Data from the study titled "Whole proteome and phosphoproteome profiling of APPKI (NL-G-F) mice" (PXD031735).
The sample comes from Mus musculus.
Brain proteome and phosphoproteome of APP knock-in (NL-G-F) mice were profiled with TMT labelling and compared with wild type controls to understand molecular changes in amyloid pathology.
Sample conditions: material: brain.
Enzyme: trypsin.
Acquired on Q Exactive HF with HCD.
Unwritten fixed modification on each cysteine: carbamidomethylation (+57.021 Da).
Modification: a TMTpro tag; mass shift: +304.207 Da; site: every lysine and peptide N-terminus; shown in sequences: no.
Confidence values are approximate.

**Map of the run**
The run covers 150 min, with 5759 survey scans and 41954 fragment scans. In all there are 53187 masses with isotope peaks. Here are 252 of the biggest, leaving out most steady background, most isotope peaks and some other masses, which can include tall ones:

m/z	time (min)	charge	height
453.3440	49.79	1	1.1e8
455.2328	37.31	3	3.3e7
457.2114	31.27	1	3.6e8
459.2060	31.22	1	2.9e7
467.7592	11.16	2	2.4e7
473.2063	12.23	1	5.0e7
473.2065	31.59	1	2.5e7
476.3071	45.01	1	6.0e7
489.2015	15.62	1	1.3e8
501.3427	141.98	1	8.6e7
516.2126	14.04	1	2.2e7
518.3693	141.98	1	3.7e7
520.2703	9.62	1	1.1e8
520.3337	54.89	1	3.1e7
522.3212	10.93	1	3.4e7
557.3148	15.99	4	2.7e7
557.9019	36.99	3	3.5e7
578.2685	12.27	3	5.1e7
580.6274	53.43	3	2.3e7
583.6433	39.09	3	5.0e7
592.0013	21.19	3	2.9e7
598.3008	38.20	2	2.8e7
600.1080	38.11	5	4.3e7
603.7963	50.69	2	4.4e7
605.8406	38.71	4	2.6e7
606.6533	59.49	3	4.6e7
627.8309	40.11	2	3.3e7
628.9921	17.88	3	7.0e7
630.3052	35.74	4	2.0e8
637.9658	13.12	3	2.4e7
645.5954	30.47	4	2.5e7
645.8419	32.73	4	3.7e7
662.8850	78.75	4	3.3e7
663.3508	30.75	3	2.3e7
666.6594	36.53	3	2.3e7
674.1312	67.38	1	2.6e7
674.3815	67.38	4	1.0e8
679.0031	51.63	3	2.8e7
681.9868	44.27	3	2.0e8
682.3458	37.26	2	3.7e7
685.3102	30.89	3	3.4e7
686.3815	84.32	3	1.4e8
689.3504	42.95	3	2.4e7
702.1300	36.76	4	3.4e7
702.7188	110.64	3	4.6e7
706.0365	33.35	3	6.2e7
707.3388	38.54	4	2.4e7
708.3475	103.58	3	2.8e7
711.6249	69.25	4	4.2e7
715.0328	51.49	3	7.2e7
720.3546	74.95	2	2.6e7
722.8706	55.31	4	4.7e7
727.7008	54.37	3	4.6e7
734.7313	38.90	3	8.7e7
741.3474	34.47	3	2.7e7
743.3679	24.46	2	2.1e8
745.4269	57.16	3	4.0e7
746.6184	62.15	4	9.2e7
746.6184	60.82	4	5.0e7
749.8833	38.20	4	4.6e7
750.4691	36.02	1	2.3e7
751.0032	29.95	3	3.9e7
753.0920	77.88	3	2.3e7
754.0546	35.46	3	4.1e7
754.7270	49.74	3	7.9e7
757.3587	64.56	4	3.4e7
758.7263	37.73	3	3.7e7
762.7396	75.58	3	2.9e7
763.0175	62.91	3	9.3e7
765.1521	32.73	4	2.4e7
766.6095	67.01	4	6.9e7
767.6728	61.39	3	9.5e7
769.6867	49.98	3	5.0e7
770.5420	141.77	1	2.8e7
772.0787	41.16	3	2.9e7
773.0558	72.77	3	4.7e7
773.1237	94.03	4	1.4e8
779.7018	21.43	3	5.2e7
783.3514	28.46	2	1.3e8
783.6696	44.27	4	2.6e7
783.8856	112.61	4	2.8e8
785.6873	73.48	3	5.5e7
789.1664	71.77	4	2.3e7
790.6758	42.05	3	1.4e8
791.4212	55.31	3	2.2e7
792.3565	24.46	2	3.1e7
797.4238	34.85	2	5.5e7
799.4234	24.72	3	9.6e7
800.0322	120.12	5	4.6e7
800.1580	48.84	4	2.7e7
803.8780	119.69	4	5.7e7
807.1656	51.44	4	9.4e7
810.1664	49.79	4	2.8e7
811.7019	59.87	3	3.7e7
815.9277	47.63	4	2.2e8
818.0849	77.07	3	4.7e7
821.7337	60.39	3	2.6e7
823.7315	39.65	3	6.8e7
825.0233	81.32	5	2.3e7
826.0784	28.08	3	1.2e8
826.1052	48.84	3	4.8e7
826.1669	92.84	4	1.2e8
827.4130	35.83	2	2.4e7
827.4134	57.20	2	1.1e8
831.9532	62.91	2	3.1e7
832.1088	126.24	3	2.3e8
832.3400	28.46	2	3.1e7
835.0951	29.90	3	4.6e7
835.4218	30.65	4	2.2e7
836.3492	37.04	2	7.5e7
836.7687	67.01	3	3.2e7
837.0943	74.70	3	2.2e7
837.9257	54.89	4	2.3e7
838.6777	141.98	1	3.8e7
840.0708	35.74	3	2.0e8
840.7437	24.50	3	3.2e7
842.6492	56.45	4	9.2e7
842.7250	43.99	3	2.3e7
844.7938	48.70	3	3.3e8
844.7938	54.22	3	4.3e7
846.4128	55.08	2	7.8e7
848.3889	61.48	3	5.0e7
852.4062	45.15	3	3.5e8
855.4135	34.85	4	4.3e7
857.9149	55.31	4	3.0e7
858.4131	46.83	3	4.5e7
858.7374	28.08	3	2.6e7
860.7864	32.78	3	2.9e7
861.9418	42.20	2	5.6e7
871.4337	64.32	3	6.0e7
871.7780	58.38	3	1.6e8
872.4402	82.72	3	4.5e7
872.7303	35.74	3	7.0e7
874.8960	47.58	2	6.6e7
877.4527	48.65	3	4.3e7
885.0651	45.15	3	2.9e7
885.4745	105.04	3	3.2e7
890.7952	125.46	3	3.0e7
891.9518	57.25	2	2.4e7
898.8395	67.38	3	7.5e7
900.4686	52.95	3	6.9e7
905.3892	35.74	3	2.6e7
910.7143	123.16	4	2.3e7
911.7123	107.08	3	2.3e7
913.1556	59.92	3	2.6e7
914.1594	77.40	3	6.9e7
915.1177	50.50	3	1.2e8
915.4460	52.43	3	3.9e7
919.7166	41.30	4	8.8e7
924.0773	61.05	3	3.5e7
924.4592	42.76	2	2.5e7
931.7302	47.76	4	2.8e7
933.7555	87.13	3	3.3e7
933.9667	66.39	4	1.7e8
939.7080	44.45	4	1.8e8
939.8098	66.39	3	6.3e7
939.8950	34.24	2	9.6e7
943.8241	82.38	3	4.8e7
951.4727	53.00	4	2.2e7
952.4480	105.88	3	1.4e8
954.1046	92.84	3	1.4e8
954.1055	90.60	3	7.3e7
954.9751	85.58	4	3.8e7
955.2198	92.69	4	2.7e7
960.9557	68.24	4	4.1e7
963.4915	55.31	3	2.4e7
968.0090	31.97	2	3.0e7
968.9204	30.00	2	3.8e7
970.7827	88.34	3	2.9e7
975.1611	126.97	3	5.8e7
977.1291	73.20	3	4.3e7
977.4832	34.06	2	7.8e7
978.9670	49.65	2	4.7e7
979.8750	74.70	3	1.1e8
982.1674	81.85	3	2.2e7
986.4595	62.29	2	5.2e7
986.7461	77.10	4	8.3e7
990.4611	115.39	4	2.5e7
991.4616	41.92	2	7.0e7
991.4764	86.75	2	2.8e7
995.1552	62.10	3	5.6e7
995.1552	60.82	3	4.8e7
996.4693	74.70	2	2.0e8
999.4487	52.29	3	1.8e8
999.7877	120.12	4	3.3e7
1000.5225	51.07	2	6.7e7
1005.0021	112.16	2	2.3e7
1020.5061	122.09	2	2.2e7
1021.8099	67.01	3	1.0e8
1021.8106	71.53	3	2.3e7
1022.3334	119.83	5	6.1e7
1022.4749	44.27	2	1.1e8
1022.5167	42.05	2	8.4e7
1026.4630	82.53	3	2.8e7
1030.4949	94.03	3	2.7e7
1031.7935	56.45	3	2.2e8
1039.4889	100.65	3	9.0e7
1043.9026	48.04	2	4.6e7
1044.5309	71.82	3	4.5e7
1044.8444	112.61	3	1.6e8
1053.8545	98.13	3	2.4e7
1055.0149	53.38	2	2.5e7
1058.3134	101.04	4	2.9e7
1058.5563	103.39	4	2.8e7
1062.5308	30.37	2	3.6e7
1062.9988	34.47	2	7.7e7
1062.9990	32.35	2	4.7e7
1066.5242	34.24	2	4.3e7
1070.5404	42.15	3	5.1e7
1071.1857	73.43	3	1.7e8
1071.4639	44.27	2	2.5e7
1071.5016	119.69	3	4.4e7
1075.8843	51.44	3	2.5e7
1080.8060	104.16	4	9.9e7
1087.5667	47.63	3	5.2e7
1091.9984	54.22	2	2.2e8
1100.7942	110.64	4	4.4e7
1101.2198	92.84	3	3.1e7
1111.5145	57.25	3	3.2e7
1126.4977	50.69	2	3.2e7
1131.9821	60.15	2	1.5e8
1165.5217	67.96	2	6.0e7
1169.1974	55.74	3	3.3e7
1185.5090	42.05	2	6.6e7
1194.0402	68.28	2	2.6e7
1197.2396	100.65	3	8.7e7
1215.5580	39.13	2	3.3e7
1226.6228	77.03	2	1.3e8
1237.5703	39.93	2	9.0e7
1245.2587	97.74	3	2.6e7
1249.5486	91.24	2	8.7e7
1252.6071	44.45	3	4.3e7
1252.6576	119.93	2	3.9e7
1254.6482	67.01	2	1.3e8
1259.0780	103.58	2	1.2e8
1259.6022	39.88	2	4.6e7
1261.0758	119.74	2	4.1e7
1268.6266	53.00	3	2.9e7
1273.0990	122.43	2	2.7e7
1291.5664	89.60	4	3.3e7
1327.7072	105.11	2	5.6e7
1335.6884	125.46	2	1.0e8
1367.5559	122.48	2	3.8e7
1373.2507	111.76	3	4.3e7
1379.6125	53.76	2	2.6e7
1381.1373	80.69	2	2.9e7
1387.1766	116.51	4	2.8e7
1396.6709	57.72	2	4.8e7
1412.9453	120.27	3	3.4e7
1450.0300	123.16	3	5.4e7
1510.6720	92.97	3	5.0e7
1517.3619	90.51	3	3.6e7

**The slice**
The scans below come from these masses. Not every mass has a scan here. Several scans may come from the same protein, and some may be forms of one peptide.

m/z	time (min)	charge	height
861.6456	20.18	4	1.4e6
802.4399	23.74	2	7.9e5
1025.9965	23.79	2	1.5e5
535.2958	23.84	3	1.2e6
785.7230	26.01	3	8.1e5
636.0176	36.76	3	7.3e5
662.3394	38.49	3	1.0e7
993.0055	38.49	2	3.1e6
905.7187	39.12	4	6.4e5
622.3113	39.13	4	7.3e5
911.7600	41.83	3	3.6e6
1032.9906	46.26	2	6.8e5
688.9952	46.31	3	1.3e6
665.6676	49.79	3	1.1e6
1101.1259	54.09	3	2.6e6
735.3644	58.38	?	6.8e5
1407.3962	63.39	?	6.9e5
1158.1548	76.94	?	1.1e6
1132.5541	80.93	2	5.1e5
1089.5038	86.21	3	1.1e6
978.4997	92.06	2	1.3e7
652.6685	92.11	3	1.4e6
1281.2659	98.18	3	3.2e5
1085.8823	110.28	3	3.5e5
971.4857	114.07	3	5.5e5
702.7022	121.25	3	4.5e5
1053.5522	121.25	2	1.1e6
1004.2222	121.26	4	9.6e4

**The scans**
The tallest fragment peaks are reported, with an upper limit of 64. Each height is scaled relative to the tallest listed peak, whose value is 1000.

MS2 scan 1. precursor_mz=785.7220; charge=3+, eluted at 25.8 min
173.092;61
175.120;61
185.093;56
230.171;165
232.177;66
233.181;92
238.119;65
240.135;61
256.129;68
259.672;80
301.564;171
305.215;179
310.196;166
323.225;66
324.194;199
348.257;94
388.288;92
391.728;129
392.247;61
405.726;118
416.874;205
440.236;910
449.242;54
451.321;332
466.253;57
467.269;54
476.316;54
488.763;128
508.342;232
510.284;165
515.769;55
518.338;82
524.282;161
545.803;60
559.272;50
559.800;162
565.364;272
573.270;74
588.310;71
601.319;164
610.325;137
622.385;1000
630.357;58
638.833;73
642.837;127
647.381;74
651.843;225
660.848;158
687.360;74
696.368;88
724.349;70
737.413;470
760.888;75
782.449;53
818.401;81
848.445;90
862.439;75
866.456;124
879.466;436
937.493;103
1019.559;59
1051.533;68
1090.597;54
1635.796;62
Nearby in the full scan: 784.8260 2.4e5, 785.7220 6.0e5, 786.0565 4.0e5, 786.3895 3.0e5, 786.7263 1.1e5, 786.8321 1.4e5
Matches: no confident match

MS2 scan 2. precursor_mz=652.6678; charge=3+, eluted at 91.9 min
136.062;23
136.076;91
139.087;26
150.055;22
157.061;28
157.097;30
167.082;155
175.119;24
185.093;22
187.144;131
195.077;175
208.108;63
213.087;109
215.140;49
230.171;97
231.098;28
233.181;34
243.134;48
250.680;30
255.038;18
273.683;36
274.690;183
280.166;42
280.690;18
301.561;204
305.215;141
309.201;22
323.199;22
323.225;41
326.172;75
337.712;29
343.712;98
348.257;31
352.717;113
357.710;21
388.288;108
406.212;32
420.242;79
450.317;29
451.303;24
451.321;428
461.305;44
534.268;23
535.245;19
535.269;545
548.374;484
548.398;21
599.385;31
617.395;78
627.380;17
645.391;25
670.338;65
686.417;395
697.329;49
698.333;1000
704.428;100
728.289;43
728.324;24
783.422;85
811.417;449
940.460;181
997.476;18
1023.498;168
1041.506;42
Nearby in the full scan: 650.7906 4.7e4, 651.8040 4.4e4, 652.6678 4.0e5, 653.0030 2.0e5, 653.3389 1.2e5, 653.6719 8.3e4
Matches:
* DDYLETLSS(ph)PK (confidence 95%)
Annotated peaks: imm(Y) at 136.076 | int(TL-CO) at 187.144 | int(ET-H2O) at 213.087 | int(TL) at 215.140 | int(ET) at 231.098 | int(LE) at 243.134 | int(SS(ph)) at 255.038 | y2++ at 274.690 | whole tag at 305.215 | y3-H3PO4++ at 309.201 | y4-H3PO4++ at 352.717 | b1 at 420.242 | y1 at 451.321 | b2 at 535.269 | y2 at 548.374 | y3-H3PO4 at 617.395 | a3 at 670.338 | b3 at 698.333 | y4-H3PO4 at 704.428 | a4 at 783.422 | b4 at 811.417 | b5 at 940.460 | b6-H2O at 1023.498 | b6 at 1041.506

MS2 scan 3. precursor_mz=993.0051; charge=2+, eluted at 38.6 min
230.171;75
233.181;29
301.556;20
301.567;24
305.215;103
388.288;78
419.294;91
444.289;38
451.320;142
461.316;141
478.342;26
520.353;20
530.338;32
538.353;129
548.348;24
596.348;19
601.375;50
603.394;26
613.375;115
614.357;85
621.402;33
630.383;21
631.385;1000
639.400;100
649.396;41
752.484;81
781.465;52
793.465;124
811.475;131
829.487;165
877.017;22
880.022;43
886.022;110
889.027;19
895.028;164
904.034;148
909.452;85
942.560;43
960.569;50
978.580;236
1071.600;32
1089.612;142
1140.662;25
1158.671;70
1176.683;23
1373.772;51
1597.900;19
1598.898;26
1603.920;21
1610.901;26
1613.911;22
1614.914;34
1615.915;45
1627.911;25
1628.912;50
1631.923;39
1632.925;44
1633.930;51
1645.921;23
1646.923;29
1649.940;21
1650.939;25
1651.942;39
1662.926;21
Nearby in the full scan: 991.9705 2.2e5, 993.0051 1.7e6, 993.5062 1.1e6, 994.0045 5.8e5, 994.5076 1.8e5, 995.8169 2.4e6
Matches:
* RST(ph)PT(ph)PELTSK (confidence 98%)
Annotated peaks: whole tag at 305.215 | y1 at 451.320 | b1 at 461.316 | a2 at 520.353 | b2-H2O at 530.338 | y2 at 538.353 | b2 at 548.348 | b3-H3PO4 at 631.385 | y3 at 639.400 | y4 at 752.484 | b5-H3PO4 at 909.452 | y6-H2O at 960.569 | y6 at 978.580 | y8-H3PO4 at 1158.671

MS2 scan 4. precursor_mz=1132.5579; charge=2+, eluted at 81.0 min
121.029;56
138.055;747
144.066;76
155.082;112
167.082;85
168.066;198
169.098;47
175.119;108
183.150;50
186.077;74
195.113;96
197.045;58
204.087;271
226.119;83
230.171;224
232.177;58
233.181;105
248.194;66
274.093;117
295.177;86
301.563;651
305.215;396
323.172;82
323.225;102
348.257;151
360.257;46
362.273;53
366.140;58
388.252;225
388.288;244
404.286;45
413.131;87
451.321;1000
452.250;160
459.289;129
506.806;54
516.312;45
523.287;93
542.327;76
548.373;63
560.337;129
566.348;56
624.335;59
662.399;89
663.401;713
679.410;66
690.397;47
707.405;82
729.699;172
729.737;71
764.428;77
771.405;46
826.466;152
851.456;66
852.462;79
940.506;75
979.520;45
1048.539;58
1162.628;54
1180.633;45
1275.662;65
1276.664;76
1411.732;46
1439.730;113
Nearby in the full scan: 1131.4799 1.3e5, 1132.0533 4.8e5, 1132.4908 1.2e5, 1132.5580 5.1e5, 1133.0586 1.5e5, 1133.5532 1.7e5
Matches:
* M(ox)ATFGS(ph)AGSINYPDK via the M+1 peak (confidence 65%)
* M(ox)ATFGSAGS(ph)INYPDK via the M+1 peak (confidence 25%)
The site of the modification is ambiguous.
Annotated peaks (top candidate): whole tag at 305.215 | y1 at 451.321 | b1 at 452.250 | b2-CH4SO at 459.289 | b2 at 523.287 | b3-CH4SO at 560.337 | y2 at 566.348 | b3 at 624.335 | y3 at 663.401 | b4-CH4SO at 707.405 | b5-CH4SO at 764.428 | b4 at 771.405 | y4 at 826.466 | y5 at 940.506

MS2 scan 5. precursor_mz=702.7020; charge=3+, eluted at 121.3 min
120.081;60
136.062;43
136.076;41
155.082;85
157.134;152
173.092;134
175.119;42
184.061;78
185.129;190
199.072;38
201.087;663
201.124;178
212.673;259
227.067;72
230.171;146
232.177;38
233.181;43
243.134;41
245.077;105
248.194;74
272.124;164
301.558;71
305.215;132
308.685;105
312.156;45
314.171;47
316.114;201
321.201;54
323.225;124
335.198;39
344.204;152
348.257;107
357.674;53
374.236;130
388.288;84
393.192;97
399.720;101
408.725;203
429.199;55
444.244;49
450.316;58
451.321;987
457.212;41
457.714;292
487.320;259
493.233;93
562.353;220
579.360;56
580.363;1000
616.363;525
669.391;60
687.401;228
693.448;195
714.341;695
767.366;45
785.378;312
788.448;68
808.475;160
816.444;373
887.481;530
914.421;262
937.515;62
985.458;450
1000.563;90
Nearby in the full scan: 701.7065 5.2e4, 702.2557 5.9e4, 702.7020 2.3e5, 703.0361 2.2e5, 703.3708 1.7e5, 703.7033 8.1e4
Matches:
* S(ph)LEAEALAEDIEK (confidence 99%)
Annotated peaks: int(AL-CO) at 157.134 | int(EA-CO) at 173.092 | int(AL) at 185.129 | int(EA) at 201.087 | int(ED-H2O) at 227.067 | int(LE) at 243.134 | int(ED) at 245.077 | int(AEA) at 272.124 | whole tag at 305.215 | int(LEA) at 314.171 | int(AED) at 316.114 | int(LAED) at 429.199 | y1 at 451.321 | b2-H3PO4 at 487.320 | y2-H2O at 562.353 | y2 at 580.363 | b3-H3PO4 at 616.363 | b4-H3PO4 at 687.401 | y3 at 693.448 | b3 at 714.341 | b4-H2O at 767.366 | b4 at 785.378 | y4 at 808.475 | b5-H3PO4 at 816.444 | b6-H3PO4 at 887.481 | b5 at 914.421 | y5 at 937.515 | b6 at 985.458 | b7-H3PO4 at 1000.563

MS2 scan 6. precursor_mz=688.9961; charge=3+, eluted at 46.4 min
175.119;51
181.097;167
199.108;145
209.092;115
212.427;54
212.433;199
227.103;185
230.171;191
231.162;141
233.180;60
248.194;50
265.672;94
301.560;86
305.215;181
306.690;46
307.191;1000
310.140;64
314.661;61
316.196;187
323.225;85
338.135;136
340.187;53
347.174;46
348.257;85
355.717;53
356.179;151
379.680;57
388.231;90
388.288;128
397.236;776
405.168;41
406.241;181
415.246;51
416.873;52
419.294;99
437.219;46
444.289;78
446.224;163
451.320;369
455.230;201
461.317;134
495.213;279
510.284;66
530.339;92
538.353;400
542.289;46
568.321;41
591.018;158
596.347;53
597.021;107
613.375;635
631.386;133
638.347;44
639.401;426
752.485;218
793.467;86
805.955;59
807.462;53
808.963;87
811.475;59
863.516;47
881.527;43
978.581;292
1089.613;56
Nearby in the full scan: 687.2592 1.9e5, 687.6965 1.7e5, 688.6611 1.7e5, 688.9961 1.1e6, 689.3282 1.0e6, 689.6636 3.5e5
Against scan 3, this peptide measures about 79.97 Da heavier. Recurring here: that scan's b1, y1, y2, y3, y4 and y6.
Matches:
* RS(ph)T(ph)PT(ph)PELTSK (confidence 98%)
Annotated peaks: b1++ at 231.162 | b2-H3PO4++ at 265.672 | whole tag at 305.215 | b2++ at 314.661 | int(PEL) at 340.187 | b3-H3PO4++ at 356.179 | b3++ at 405.168 | y1 at 451.320 | b1 at 461.317 | b5-H3PO4++ at 495.213 | b2-H3PO4 at 530.339 | y2 at 538.353 | y3 at 639.401 | y4 at 752.485 | y5-H2O at 863.516 | y5 at 881.527 | y6 at 978.581

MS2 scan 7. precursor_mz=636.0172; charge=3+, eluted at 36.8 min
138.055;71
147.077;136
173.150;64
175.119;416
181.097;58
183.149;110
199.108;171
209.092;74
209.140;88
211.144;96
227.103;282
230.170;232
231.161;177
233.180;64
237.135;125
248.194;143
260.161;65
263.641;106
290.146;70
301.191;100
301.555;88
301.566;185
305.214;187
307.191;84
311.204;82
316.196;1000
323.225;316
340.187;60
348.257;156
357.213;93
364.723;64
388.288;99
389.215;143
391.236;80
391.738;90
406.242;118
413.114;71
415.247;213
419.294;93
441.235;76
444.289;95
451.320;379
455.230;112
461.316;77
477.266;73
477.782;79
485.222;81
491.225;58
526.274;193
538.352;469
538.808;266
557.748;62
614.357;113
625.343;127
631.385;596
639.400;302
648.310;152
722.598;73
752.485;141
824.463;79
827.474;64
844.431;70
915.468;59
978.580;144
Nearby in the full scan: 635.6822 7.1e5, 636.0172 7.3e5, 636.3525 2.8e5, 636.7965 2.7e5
Matches:
* RST(ph)PTPELTSK via the M+1 peak (confidence 90%)
* RS(ph)TPTPELTSK via the M+1 peak (confidence 5%)
The site of the modification is ambiguous.
Annotated peaks (top candidate): b1++ at 231.161 | whole tag at 305.214 | b3-H3PO4++ at 316.196 | int(PEL) at 340.187 | b4-H3PO4++ at 364.723 | b5-H3PO4++ at 415.247 | int(TPEL) at 441.235 | y1 at 451.320 | b5-H2O++ at 455.230 | b1 at 461.316 | y2 at 538.352 | b3-H3PO4 at 631.385 | y3 at 639.400 | y4 at 752.485 | y6 at 978.580

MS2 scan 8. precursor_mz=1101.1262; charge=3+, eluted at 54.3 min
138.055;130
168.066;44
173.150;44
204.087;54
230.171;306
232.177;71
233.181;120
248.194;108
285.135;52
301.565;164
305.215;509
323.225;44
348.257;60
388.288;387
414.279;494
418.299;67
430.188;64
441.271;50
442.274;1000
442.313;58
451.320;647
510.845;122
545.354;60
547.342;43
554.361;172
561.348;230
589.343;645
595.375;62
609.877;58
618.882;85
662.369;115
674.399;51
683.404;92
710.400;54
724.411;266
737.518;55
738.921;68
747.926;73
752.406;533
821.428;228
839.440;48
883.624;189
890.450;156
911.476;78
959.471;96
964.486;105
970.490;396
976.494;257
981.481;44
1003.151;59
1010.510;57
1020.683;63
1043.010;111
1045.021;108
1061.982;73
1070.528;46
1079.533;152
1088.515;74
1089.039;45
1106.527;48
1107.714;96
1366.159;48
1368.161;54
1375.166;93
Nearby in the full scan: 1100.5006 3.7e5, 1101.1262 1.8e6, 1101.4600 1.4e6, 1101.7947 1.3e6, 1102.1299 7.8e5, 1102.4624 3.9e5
Matches:
* HFYS(ph)S(ph)S(ph)ES(ph)EEEEESHKK (confidence 45%)
* HFYSS(ph)S(ph)ES(ph)EEEEES(ph)HKK (confidence 5%)
The site of the modification is ambiguous.
Annotated peaks (top candidate): whole tag at 305.215 | a1 at 414.279 | b1 at 442.274 | y2++ at 442.313 | y1 at 451.320 | y3++ at 510.845 | y4-H2O++ at 545.354 | y4++ at 554.361 | a2 at 561.348 | b2 at 589.343 | y5-H2O++ at 609.877 | y5++ at 618.882 | y6-H2O++ at 674.399 | y6++ at 683.404 | a3 at 724.411 | y7-H2O++ at 738.921 | y7++ at 747.926 | b3 at 752.406 | b4-H3PO4 at 821.428 | y2 at 883.624 | y10-H3PO4++ at 911.476 | y3 at 1020.683 | y4 at 1107.714

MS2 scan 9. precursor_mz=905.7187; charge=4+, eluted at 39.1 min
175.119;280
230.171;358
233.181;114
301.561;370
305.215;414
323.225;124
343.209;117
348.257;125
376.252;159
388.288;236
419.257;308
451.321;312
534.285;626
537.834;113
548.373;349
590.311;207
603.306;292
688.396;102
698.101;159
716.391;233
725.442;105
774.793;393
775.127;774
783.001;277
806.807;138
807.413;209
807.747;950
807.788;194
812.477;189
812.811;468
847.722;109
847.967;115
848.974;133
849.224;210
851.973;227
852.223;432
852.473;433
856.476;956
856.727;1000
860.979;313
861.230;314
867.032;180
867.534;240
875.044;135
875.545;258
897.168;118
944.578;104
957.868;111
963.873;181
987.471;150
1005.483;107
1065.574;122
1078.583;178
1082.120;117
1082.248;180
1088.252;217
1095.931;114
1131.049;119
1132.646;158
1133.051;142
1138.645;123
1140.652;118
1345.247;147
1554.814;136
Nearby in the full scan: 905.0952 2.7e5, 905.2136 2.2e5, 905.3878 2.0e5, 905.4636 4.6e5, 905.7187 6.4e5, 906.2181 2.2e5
Matches:
* NDS(ph)LSSDQS(ph)ESVRPSPPKPHRPK via the M+2 peak (confidence 35%)
* NDS(ph)LSSDQSES(ph)VRPSPPKPHRPK via the M+2 peak (confidence 30%)
The site of the modification is ambiguous.
Annotated peaks (top candidate): whole tag at 305.215 | b1 at 419.257 | y1 at 451.321 | b2 at 534.285 | y2 at 548.373 | b3-H3PO4 at 603.306 | b4-H3PO4 at 716.391 | y8++ at 783.001 | y10++ at 875.044 | y10++ iso1 at 875.545 | y11-NH3++ at 944.578 | b7-H3PO4 at 1005.483

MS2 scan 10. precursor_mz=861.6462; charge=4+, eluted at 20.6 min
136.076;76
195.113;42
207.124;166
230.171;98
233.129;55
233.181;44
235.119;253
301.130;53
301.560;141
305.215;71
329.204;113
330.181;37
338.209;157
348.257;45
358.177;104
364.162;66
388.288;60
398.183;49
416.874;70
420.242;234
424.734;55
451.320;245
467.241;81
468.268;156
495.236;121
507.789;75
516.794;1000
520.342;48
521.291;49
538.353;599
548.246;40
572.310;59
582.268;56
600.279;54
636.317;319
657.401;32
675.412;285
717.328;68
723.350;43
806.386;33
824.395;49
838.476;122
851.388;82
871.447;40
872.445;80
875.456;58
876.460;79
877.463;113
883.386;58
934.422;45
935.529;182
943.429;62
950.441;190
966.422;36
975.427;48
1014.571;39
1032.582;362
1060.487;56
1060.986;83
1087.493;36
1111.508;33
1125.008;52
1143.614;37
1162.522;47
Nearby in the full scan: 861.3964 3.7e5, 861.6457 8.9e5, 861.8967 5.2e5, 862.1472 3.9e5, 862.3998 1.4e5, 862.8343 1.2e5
Matches:
* DTDSTGS(ph)PDRDGM(ox)QPSPHEPPYHSK via the M+1 peak (confidence 98%)
Annotated peaks: imm(Y) at 136.076 | int(PP) at 195.113 | int(PH-CO) at 207.124 | int(PH) at 235.119 | int(YH) at 301.130 | whole tag at 305.215 | y3-H2O++ at 329.204 | y3++ at 338.209 | int(PPY) at 358.177 | int(PHE) at 364.162 | int(PYH) at 398.183 | b1 at 420.242 | y1 at 451.320 | y5++ at 468.268 | int(PPYH) at 495.236 | y6-H2O++ at 507.789 | y6++ at 516.794 | y2-H2O at 520.342 | b2 at 521.291 | y2 at 538.353 | int(PSPHE) at 548.246 | y7-H2O++ at 572.310 | int(PPYHS) at 582.268 | b3 at 636.317 | y3-H2O at 657.401 | y3 at 675.412 | b11-H3PO4++ at 717.328 | b4 at 723.350 | b5-H2O at 806.386 | b5 at 824.395 | y4 at 838.476 | b14-H3PO4++ at 883.386 | y5 at 935.529 | b7-H3PO4 at 950.441 | b16-H3PO4++ at 975.427 | y6-H2O at 1014.571 | y6 at 1032.582 | y7-H2O at 1143.614 | b9-H3PO4 at 1162.522

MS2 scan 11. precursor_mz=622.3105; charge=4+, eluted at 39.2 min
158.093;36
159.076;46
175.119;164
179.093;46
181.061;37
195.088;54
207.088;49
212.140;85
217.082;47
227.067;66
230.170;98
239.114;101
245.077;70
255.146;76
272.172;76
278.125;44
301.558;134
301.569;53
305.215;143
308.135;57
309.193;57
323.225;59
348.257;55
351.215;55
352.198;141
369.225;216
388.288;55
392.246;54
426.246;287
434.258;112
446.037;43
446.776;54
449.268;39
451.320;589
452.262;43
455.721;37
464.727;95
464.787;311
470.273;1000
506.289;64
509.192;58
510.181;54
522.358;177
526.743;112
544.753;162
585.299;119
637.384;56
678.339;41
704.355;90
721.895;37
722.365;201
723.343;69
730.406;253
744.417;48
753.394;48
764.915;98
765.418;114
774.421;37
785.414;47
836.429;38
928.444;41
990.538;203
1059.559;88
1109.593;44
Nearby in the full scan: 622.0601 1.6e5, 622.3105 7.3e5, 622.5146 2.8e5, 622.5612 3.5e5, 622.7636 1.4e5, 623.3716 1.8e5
Matches:
* SGGDTHS(ph)PPRGLGPSIDTPPR via the M+1 peak (confidence 99%)
Annotated peaks: y1-NH3 at 158.093 | y1 at 175.119 | int(DT) at 217.082 | int(TH) at 239.114 | y2-NH3 at 255.146 | y2 at 272.172 | whole tag at 305.215 | y3-H2O at 351.215 | y3-NH3 at 352.198 | y3 at 369.225 | b1 at 392.246 | b2 at 449.268 | y4-H2O at 452.262 | b7-H3PO4++ at 464.727 | y4 at 470.273 | b3 at 506.289 | y5 at 585.299 | b5-H2O at 704.355 | y14-NH3++ at 721.895 | b5 at 722.365 | y14++ at 730.406 | b13-H3PO4++ at 753.394 | y15-H3PO4++ at 764.915 | y15-H3PO4++ iso1 at 765.418 | y7 at 785.414 | b7-H3PO4 at 928.444 | y11 at 1109.593

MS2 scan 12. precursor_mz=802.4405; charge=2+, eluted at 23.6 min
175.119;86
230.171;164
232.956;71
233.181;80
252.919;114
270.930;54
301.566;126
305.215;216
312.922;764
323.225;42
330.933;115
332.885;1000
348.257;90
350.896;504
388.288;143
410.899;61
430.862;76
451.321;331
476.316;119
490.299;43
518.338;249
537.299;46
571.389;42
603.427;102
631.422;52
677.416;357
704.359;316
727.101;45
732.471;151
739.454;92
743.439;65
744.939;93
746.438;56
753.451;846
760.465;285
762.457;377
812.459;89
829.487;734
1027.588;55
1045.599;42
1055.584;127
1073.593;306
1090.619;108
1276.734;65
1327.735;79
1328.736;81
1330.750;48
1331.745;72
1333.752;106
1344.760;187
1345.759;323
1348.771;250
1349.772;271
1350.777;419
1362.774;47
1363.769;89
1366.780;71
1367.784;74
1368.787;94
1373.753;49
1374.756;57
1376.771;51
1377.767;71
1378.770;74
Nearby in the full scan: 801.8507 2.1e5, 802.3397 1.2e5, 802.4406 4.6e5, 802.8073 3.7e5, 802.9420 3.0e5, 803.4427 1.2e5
Matches:
* GRIES(ph)PEK (confidence 99%)
Annotated peaks: whole tag at 305.215 | y1 at 451.321 | b2 at 518.338 | a3 at 603.427 | b3 at 631.422 | y3 at 677.416 | a4 at 732.471 | b4-NH3 at 743.439 | y4-H3PO4 at 746.438 | precursor-H3PO4++ at 753.451 | b4 at 760.465 | b5-H3PO4 at 829.487 | b7-H3PO4 at 1055.584

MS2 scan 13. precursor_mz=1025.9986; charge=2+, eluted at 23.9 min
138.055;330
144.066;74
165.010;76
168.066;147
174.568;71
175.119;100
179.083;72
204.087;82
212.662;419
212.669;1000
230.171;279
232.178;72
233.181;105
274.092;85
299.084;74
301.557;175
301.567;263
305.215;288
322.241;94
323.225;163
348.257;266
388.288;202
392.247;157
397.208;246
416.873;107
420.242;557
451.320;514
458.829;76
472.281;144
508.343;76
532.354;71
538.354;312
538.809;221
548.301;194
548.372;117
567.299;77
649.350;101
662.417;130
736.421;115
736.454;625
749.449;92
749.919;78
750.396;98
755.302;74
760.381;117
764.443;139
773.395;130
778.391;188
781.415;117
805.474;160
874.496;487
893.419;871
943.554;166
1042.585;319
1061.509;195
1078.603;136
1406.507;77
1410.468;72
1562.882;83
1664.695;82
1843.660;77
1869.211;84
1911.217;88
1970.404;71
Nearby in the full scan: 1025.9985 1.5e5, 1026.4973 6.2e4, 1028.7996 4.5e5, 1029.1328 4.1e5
Matches:
* DQTEDPASS(ph)PTSK (confidence 95%)
Annotated peaks: whole tag at 305.215 | a1 at 392.247 | b1 at 420.242 | y1 at 451.320 | y2 at 538.354 | b2 at 548.301 | b3 at 649.350 | y4 at 736.454 | a4 at 750.396 | b4-H2O at 760.381 | b4 at 778.391 | y5-H3PO4 at 805.474 | b5 at 893.419 | b7 at 1061.509

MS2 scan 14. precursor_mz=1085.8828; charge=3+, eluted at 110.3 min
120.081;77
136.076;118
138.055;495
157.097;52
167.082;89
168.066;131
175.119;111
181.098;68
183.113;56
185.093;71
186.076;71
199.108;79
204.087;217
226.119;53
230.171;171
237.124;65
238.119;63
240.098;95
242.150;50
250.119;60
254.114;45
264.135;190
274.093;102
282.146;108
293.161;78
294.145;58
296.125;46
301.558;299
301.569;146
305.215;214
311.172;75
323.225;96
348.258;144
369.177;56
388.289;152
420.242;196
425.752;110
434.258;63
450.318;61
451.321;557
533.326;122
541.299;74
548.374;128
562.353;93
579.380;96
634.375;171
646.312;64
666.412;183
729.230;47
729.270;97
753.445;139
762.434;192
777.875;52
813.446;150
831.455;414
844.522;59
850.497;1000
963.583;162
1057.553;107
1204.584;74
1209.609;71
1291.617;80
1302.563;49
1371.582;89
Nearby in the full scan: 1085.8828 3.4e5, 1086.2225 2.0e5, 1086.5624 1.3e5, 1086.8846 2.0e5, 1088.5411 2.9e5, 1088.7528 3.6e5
Matches:
* DLTQS(ph)PEM(ox)SPTTIQVTYLPSSQK (confidence 99%)
Annotated peaks: imm(Y) at 136.076 | int(SP-CO) at 157.097 | int(SP-H2O) at 167.082 | int(PT-H2O) at 181.098 | int(SP) at 185.093 | int(PT) at 199.108 | int(IQ) at 242.150 | whole tag at 305.215 | b1 at 420.242 | y5++ at 425.752 | y1 at 451.321 | b2 at 533.326 | int(PTTIQ) at 541.299 | y2-NH3 at 562.353 | y2 at 579.380 | b3 at 634.375 | y3 at 666.412 | y4 at 753.445 | b4 at 762.434 | b5-H3PO4 at 831.455 | y5 at 850.497 | y6 at 963.583 | b7-H3PO4 at 1057.553 | b8-H3PO4 at 1204.584 | b9-H3PO4 at 1291.617 | b8 at 1302.563 | b9-H2O at 1371.582

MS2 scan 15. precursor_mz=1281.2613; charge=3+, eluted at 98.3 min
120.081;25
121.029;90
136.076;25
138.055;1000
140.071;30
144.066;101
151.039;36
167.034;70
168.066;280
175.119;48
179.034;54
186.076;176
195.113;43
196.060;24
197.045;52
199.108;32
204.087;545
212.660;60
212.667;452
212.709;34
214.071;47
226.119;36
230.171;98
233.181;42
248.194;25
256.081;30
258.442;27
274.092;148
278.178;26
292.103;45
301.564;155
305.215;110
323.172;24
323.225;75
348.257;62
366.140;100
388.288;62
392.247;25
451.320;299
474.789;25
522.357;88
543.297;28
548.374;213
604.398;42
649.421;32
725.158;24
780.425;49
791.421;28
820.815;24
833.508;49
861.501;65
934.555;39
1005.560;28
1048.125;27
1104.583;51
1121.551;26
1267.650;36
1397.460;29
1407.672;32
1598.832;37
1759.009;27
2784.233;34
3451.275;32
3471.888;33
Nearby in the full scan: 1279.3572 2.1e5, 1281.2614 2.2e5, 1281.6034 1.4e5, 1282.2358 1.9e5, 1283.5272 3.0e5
Matches: none found

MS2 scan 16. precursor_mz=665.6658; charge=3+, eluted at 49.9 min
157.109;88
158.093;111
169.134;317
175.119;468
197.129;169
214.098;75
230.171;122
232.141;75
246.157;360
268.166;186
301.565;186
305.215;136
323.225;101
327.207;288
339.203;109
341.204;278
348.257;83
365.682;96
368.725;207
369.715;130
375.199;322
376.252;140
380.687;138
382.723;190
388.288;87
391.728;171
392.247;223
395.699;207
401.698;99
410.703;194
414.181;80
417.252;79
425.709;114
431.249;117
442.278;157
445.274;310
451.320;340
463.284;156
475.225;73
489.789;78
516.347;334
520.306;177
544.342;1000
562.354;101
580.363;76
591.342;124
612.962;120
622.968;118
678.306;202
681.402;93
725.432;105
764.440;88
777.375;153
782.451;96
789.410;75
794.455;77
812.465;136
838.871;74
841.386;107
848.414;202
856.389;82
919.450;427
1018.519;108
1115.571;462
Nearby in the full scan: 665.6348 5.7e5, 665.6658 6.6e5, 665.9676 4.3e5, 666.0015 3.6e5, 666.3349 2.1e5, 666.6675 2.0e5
Matches:
* AS(ph)VHTPVAAVTSDEAR (confidence 60%)
* ASVHT(ph)PVAAVTSDEAR (confidence 40%)
The site of the modification is ambiguous.
Annotated peaks (top candidate): y1-H2O at 157.109 | y1-NH3 at 158.093 | int(PV-CO) at 169.134 | y1 at 175.119 | int(PV) at 197.129 | y2 at 246.157 | int(PVA) at 268.166 | whole tag at 305.215 | int(PVAA) at 339.203 | b4-H3PO4++ at 341.204 | a1 at 348.257 | y3 at 375.199 | b1 at 376.252 | b5-H3PO4++ at 391.728 | b2-H3PO4 at 445.274 | b7-H3PO4++ at 489.789 | b3-H3PO4 at 544.342 | y6 at 678.306 | b4-H3PO4 at 681.402 | y7 at 777.375 | b5-H3PO4 at 782.451 | y8 at 848.414 | y9 at 919.450 | y10 at 1018.519 | y11 at 1115.571

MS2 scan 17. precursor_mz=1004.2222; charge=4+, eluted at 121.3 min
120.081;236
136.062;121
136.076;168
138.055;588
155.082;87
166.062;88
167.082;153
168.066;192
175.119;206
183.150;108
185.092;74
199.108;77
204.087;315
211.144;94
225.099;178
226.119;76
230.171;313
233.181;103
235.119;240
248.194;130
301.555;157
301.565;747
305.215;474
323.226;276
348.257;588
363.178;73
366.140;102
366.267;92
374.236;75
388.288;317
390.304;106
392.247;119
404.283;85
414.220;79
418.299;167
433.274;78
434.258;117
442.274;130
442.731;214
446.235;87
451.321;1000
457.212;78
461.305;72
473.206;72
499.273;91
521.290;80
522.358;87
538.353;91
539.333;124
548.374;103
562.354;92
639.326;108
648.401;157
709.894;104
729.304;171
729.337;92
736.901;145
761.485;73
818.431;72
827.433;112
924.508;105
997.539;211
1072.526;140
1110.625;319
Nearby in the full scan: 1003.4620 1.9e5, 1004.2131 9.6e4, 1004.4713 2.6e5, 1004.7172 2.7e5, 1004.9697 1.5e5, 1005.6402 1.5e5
Matches:
* HNGVDGLIPHQYIVVQDM(ox)DDAFS(ph)DSLS(ph)QK via the M+1 peak (confidence 45%)
* HNGVDGLIPHQYIVVQDM(ox)DDAFSDS(ph)LS(ph)QK via the M+1 peak (confidence 45%)
The site of the modification is ambiguous.
Annotated peaks (top candidate): imm(F) at 120.081 | imm(Y) at 136.076 | whole tag at 305.215 | int(PHQ) at 363.178 | b5++ at 414.220 | b1 at 442.274 | b6++ at 442.731 | y1 at 451.321 | b7++ at 499.273 | y2-NH3 at 562.354 | int(PHQYI) at 639.326 | y3-H3PO4 at 648.401 | b11++ at 736.901 | y4-H3PO4 at 761.485 | b12++ at 818.431 | b5 at 827.433 | b14++ at 924.508 | b7 at 997.539 | b8 at 1110.625

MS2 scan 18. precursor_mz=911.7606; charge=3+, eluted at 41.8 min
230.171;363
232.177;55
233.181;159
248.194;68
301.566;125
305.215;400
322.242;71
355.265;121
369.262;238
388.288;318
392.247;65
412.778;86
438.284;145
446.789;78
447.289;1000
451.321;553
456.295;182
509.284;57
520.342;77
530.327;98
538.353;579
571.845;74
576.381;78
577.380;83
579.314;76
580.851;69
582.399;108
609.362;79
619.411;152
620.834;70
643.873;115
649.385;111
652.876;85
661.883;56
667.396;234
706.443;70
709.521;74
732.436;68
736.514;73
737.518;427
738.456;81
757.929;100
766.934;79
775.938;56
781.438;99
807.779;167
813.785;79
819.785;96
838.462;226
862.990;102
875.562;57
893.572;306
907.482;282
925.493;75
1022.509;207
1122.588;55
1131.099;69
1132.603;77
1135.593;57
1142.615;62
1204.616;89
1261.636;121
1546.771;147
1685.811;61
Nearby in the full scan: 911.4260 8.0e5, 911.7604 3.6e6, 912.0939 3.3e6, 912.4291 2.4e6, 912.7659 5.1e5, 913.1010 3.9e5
Matches:
* KSS(ph)PS(ph)TGSLDS(ph)GNESK (confidence 75%)
* KSS(ph)PSTGS(ph)LDS(ph)GNESK (confidence 10%)
* KSS(ph)PST(ph)GSLDS(ph)GNESK (confidence 5%)
The site of the modification is ambiguous.
Annotated peaks (top candidate): whole tag at 305.215 | b1++ at 369.262 | b2++ at 412.778 | b3-H3PO4++ at 447.289 | y1 at 451.321 | y2-H2O at 520.342 | y2 at 538.353 | b5-H3PO4++ at 579.314 | y3-H2O at 649.385 | y3 at 667.396 | a1 at 709.521 | b1 at 737.518 | y4 at 781.438 | y5 at 838.462 | b3-H3PO4 at 893.572 | y6-H3PO4 at 907.482 | y7-H3PO4 at 1022.509 | y8-H3PO4 at 1135.593

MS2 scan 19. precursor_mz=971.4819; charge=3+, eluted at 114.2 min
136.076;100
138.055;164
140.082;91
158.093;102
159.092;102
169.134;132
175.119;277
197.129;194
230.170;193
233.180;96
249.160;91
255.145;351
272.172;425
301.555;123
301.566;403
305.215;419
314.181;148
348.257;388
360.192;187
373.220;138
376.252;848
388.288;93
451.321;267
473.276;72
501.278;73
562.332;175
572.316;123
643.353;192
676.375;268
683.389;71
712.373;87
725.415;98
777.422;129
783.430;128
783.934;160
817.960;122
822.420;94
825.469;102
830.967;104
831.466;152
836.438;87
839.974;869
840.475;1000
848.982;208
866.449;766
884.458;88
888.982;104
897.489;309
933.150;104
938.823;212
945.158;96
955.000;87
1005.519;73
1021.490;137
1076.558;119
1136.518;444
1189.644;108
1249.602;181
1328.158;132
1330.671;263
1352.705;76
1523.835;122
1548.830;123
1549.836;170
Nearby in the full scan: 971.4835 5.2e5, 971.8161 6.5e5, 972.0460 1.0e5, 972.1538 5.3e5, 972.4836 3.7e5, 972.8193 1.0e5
Matches:
* AWNTEDDLPVYLARPGS(ph)AAQTPR (confidence 99%)
Annotated peaks: imm(Y) at 136.076 | y1-NH3 at 158.093 | imm(W) at 159.092 | int(PV-CO) at 169.134 | y1 at 175.119 | int(PV) at 197.129 | y2-NH3 at 255.145 | y2 at 272.172 | whole tag at 305.215 | a1 at 348.257 | int(PVY) at 360.192 | y3 at 373.220 | b1 at 376.252 | int(LPVY) at 473.276 | y4 at 501.278 | b2 at 562.332 | y5 at 572.316 | y6 at 643.353 | b3 at 676.375 | y7-H3PO4 at 712.373 | b4 at 777.422 | y15-H3PO4++ at 783.430 | y15-H3PO4++ iso1 at 783.934 | y16-H3PO4++ at 839.974 | y16-H3PO4++ iso1 at 840.475 | y9-H3PO4 at 866.449 | y17-H3PO4++ at 897.489 | precursor-H3PO4+++ at 938.823 | y18-H3PO4++ at 955.000 | b6 at 1021.490 | b7 at 1136.518 | b8 at 1249.602

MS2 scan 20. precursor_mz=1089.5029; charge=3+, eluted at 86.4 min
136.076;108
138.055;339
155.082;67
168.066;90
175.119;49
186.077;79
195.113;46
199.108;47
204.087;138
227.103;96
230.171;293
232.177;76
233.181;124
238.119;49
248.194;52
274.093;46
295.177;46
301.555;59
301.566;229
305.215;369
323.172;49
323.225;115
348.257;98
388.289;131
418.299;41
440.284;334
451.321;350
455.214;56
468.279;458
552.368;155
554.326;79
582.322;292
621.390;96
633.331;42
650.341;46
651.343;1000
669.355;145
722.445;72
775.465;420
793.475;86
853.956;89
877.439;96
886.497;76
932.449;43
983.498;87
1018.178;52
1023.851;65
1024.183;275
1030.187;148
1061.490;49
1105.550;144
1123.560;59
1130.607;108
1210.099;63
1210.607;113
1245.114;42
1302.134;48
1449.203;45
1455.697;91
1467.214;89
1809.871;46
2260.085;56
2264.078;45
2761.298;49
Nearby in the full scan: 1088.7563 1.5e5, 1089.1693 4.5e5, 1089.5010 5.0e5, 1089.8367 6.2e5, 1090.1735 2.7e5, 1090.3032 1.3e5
Matches:
* YNS(ph)PELDEEGYSIRPEEPGS(ph)TK via the M+1 peak (confidence 90%)
Annotated peaks: imm(Y) at 136.076 | int(PG) at 155.082 | int(PE-CO) at 199.108 | int(PE) at 227.103 | whole tag at 305.215 | a1 at 440.284 | y1 at 451.321 | int(PELD) at 455.214 | b1 at 468.279 | y2 at 552.368 | a2 at 554.326 | b2 at 582.322 | y3-H3PO4 at 621.390 | b3-H3PO4 at 651.343 | y5-H3PO4 at 775.465 | y13-H3PO4++ at 853.956 | b5-H3PO4 at 877.439 | b7-H3PO4 at 1105.550 | y8-H3PO4 at 1130.607 | y19-H3PO4++ at 1210.099 | y19-H3PO4++ iso1 at 1210.607

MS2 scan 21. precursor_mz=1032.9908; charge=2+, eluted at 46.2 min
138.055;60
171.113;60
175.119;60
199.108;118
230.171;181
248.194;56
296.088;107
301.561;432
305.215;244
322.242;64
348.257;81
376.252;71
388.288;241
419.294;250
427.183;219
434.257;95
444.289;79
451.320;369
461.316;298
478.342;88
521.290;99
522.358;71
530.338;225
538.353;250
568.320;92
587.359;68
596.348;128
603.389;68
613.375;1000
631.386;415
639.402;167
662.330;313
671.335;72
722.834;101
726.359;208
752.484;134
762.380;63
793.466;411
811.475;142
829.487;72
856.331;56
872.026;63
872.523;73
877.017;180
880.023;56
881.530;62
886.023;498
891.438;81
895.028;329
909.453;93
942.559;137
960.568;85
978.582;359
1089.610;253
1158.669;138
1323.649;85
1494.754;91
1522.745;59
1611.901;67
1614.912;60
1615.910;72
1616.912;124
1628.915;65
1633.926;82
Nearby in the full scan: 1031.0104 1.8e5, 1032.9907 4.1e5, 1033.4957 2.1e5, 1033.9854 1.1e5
Same neutral mass as scan 6, at another charge and at about the same time. The peaks in common include that scan's b1, y1, y2, y3, y4, y5 and y6.
Matches:
* RS(ph)T(ph)PT(ph)PELTSK (confidence 90%)
Annotated peaks: whole tag at 305.215 | y1 at 451.320 | b1 at 461.316 | b2-H3PO4 at 530.338 | y2 at 538.353 | y3 at 639.402 | y4 at 752.484 | y5 at 881.530 | y6-H2O at 960.568 | y6 at 978.582 | y8-H3PO4 at 1158.669

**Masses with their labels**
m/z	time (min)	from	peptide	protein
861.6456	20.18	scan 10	DTDSTGS(ph)PDRDGM(ox)QPSPHEPPYHSK via the M+1 peak	Sgip1
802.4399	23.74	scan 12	GRIES(ph)PEK	Srgap3
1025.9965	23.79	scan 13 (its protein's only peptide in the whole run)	DQTEDPASS(ph)PTSK	Tmem132e (rests on one peptide)
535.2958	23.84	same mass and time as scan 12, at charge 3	GRIES(ph)PEK	Srgap3
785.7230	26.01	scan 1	unlabelled	-
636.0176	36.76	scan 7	RST(ph)PTPELTSK via the M+1 peak (site uncertain)	Sgip1
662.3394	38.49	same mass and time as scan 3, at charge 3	RST(ph)PT(ph)PELTSK	Sgip1
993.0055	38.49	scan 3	RST(ph)PT(ph)PELTSK	Sgip1
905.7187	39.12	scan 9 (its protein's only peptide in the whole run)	NDS(ph)LSSDQS(ph)ESVRPSPPKPHRPK via the M+2 peak (only a guess)	Rims1, if the peptide is right (rests on one peptide)
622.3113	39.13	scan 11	SGGDTHS(ph)PPRGLGPSIDTPPR via the M+1 peak	Srgap3
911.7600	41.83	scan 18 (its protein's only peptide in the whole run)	KSS(ph)PS(ph)TGSLDS(ph)GNESK (site uncertain)	Acap2 (rests on one peptide)
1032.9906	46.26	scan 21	RS(ph)T(ph)PT(ph)PELTSK	Sgip1
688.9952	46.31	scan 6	RS(ph)T(ph)PT(ph)PELTSK	Sgip1
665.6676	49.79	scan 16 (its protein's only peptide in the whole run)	AS(ph)VHTPVAAVTSDEAR (site uncertain)	Acap2 (rests on one peptide)
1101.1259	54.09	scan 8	HFYS(ph)S(ph)S(ph)ES(ph)EEEEESHKK (only a guess)	Sgip1, if the peptide is right
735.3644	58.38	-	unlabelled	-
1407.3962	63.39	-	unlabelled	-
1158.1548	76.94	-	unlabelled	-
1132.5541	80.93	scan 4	M(ox)ATFGS(ph)AGSINYPDK via the M+1 peak (site uncertain)	Srgap3
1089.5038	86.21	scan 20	YNS(ph)PELDEEGYSIRPEEPGS(ph)TK via the M+1 peak	Sgip1
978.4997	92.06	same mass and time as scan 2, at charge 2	DDYLETLSS(ph)PK	Sgip1
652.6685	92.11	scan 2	DDYLETLSS(ph)PK	Sgip1
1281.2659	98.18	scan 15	unlabelled	-
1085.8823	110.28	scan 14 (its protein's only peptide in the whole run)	DLTQS(ph)PEM(ox)SPTTIQVTYLPSSQK	Protein C1orf43 homolog (Q8R092) (rests on one peptide)
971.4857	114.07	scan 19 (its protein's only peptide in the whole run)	AWNTEDDLPVYLARPGS(ph)AAQTPR	Crmp1 (rests on one peptide)
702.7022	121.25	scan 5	S(ph)LEAEALAEDIEK	Srgap3
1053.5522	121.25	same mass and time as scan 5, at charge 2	S(ph)LEAEALAEDIEK	Srgap3
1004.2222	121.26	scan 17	HNGVDGLIPHQYIVVQDM(ox)DDAFS(ph)DSLS(ph)QK via the M+1 peak (site uncertain)	Srgap3

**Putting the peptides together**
- Scans 2, 3, 6, 7, 10, 20 and 21: 4 peptides of SH3-containing GRB2-like protein 3-interacting protein 1 (Sgip1, Q8VD37). These scans cover residues 21-45, 76-97, 178-188 and 390-400 of its 806 residues. Scan 8 may belong here too.
- Scans 4, 5, 11, 12 and 17: 5 peptides of SLIT-ROBO Rho GTPase-activating protein 3 (Srgap3, Q812A2). These scans cover residues 786-814, 868-888, 904-911, 914-928 and 954-966 of its 1099 residues.
- Scans 16 and 18: 2 peptides of Arf-GAP with coiled-coil, ANK repeat and PH domain-containing protein (Acap2, A0A338P6P6). These scans cover residues 377-392 and 544-559 of its 805 residues.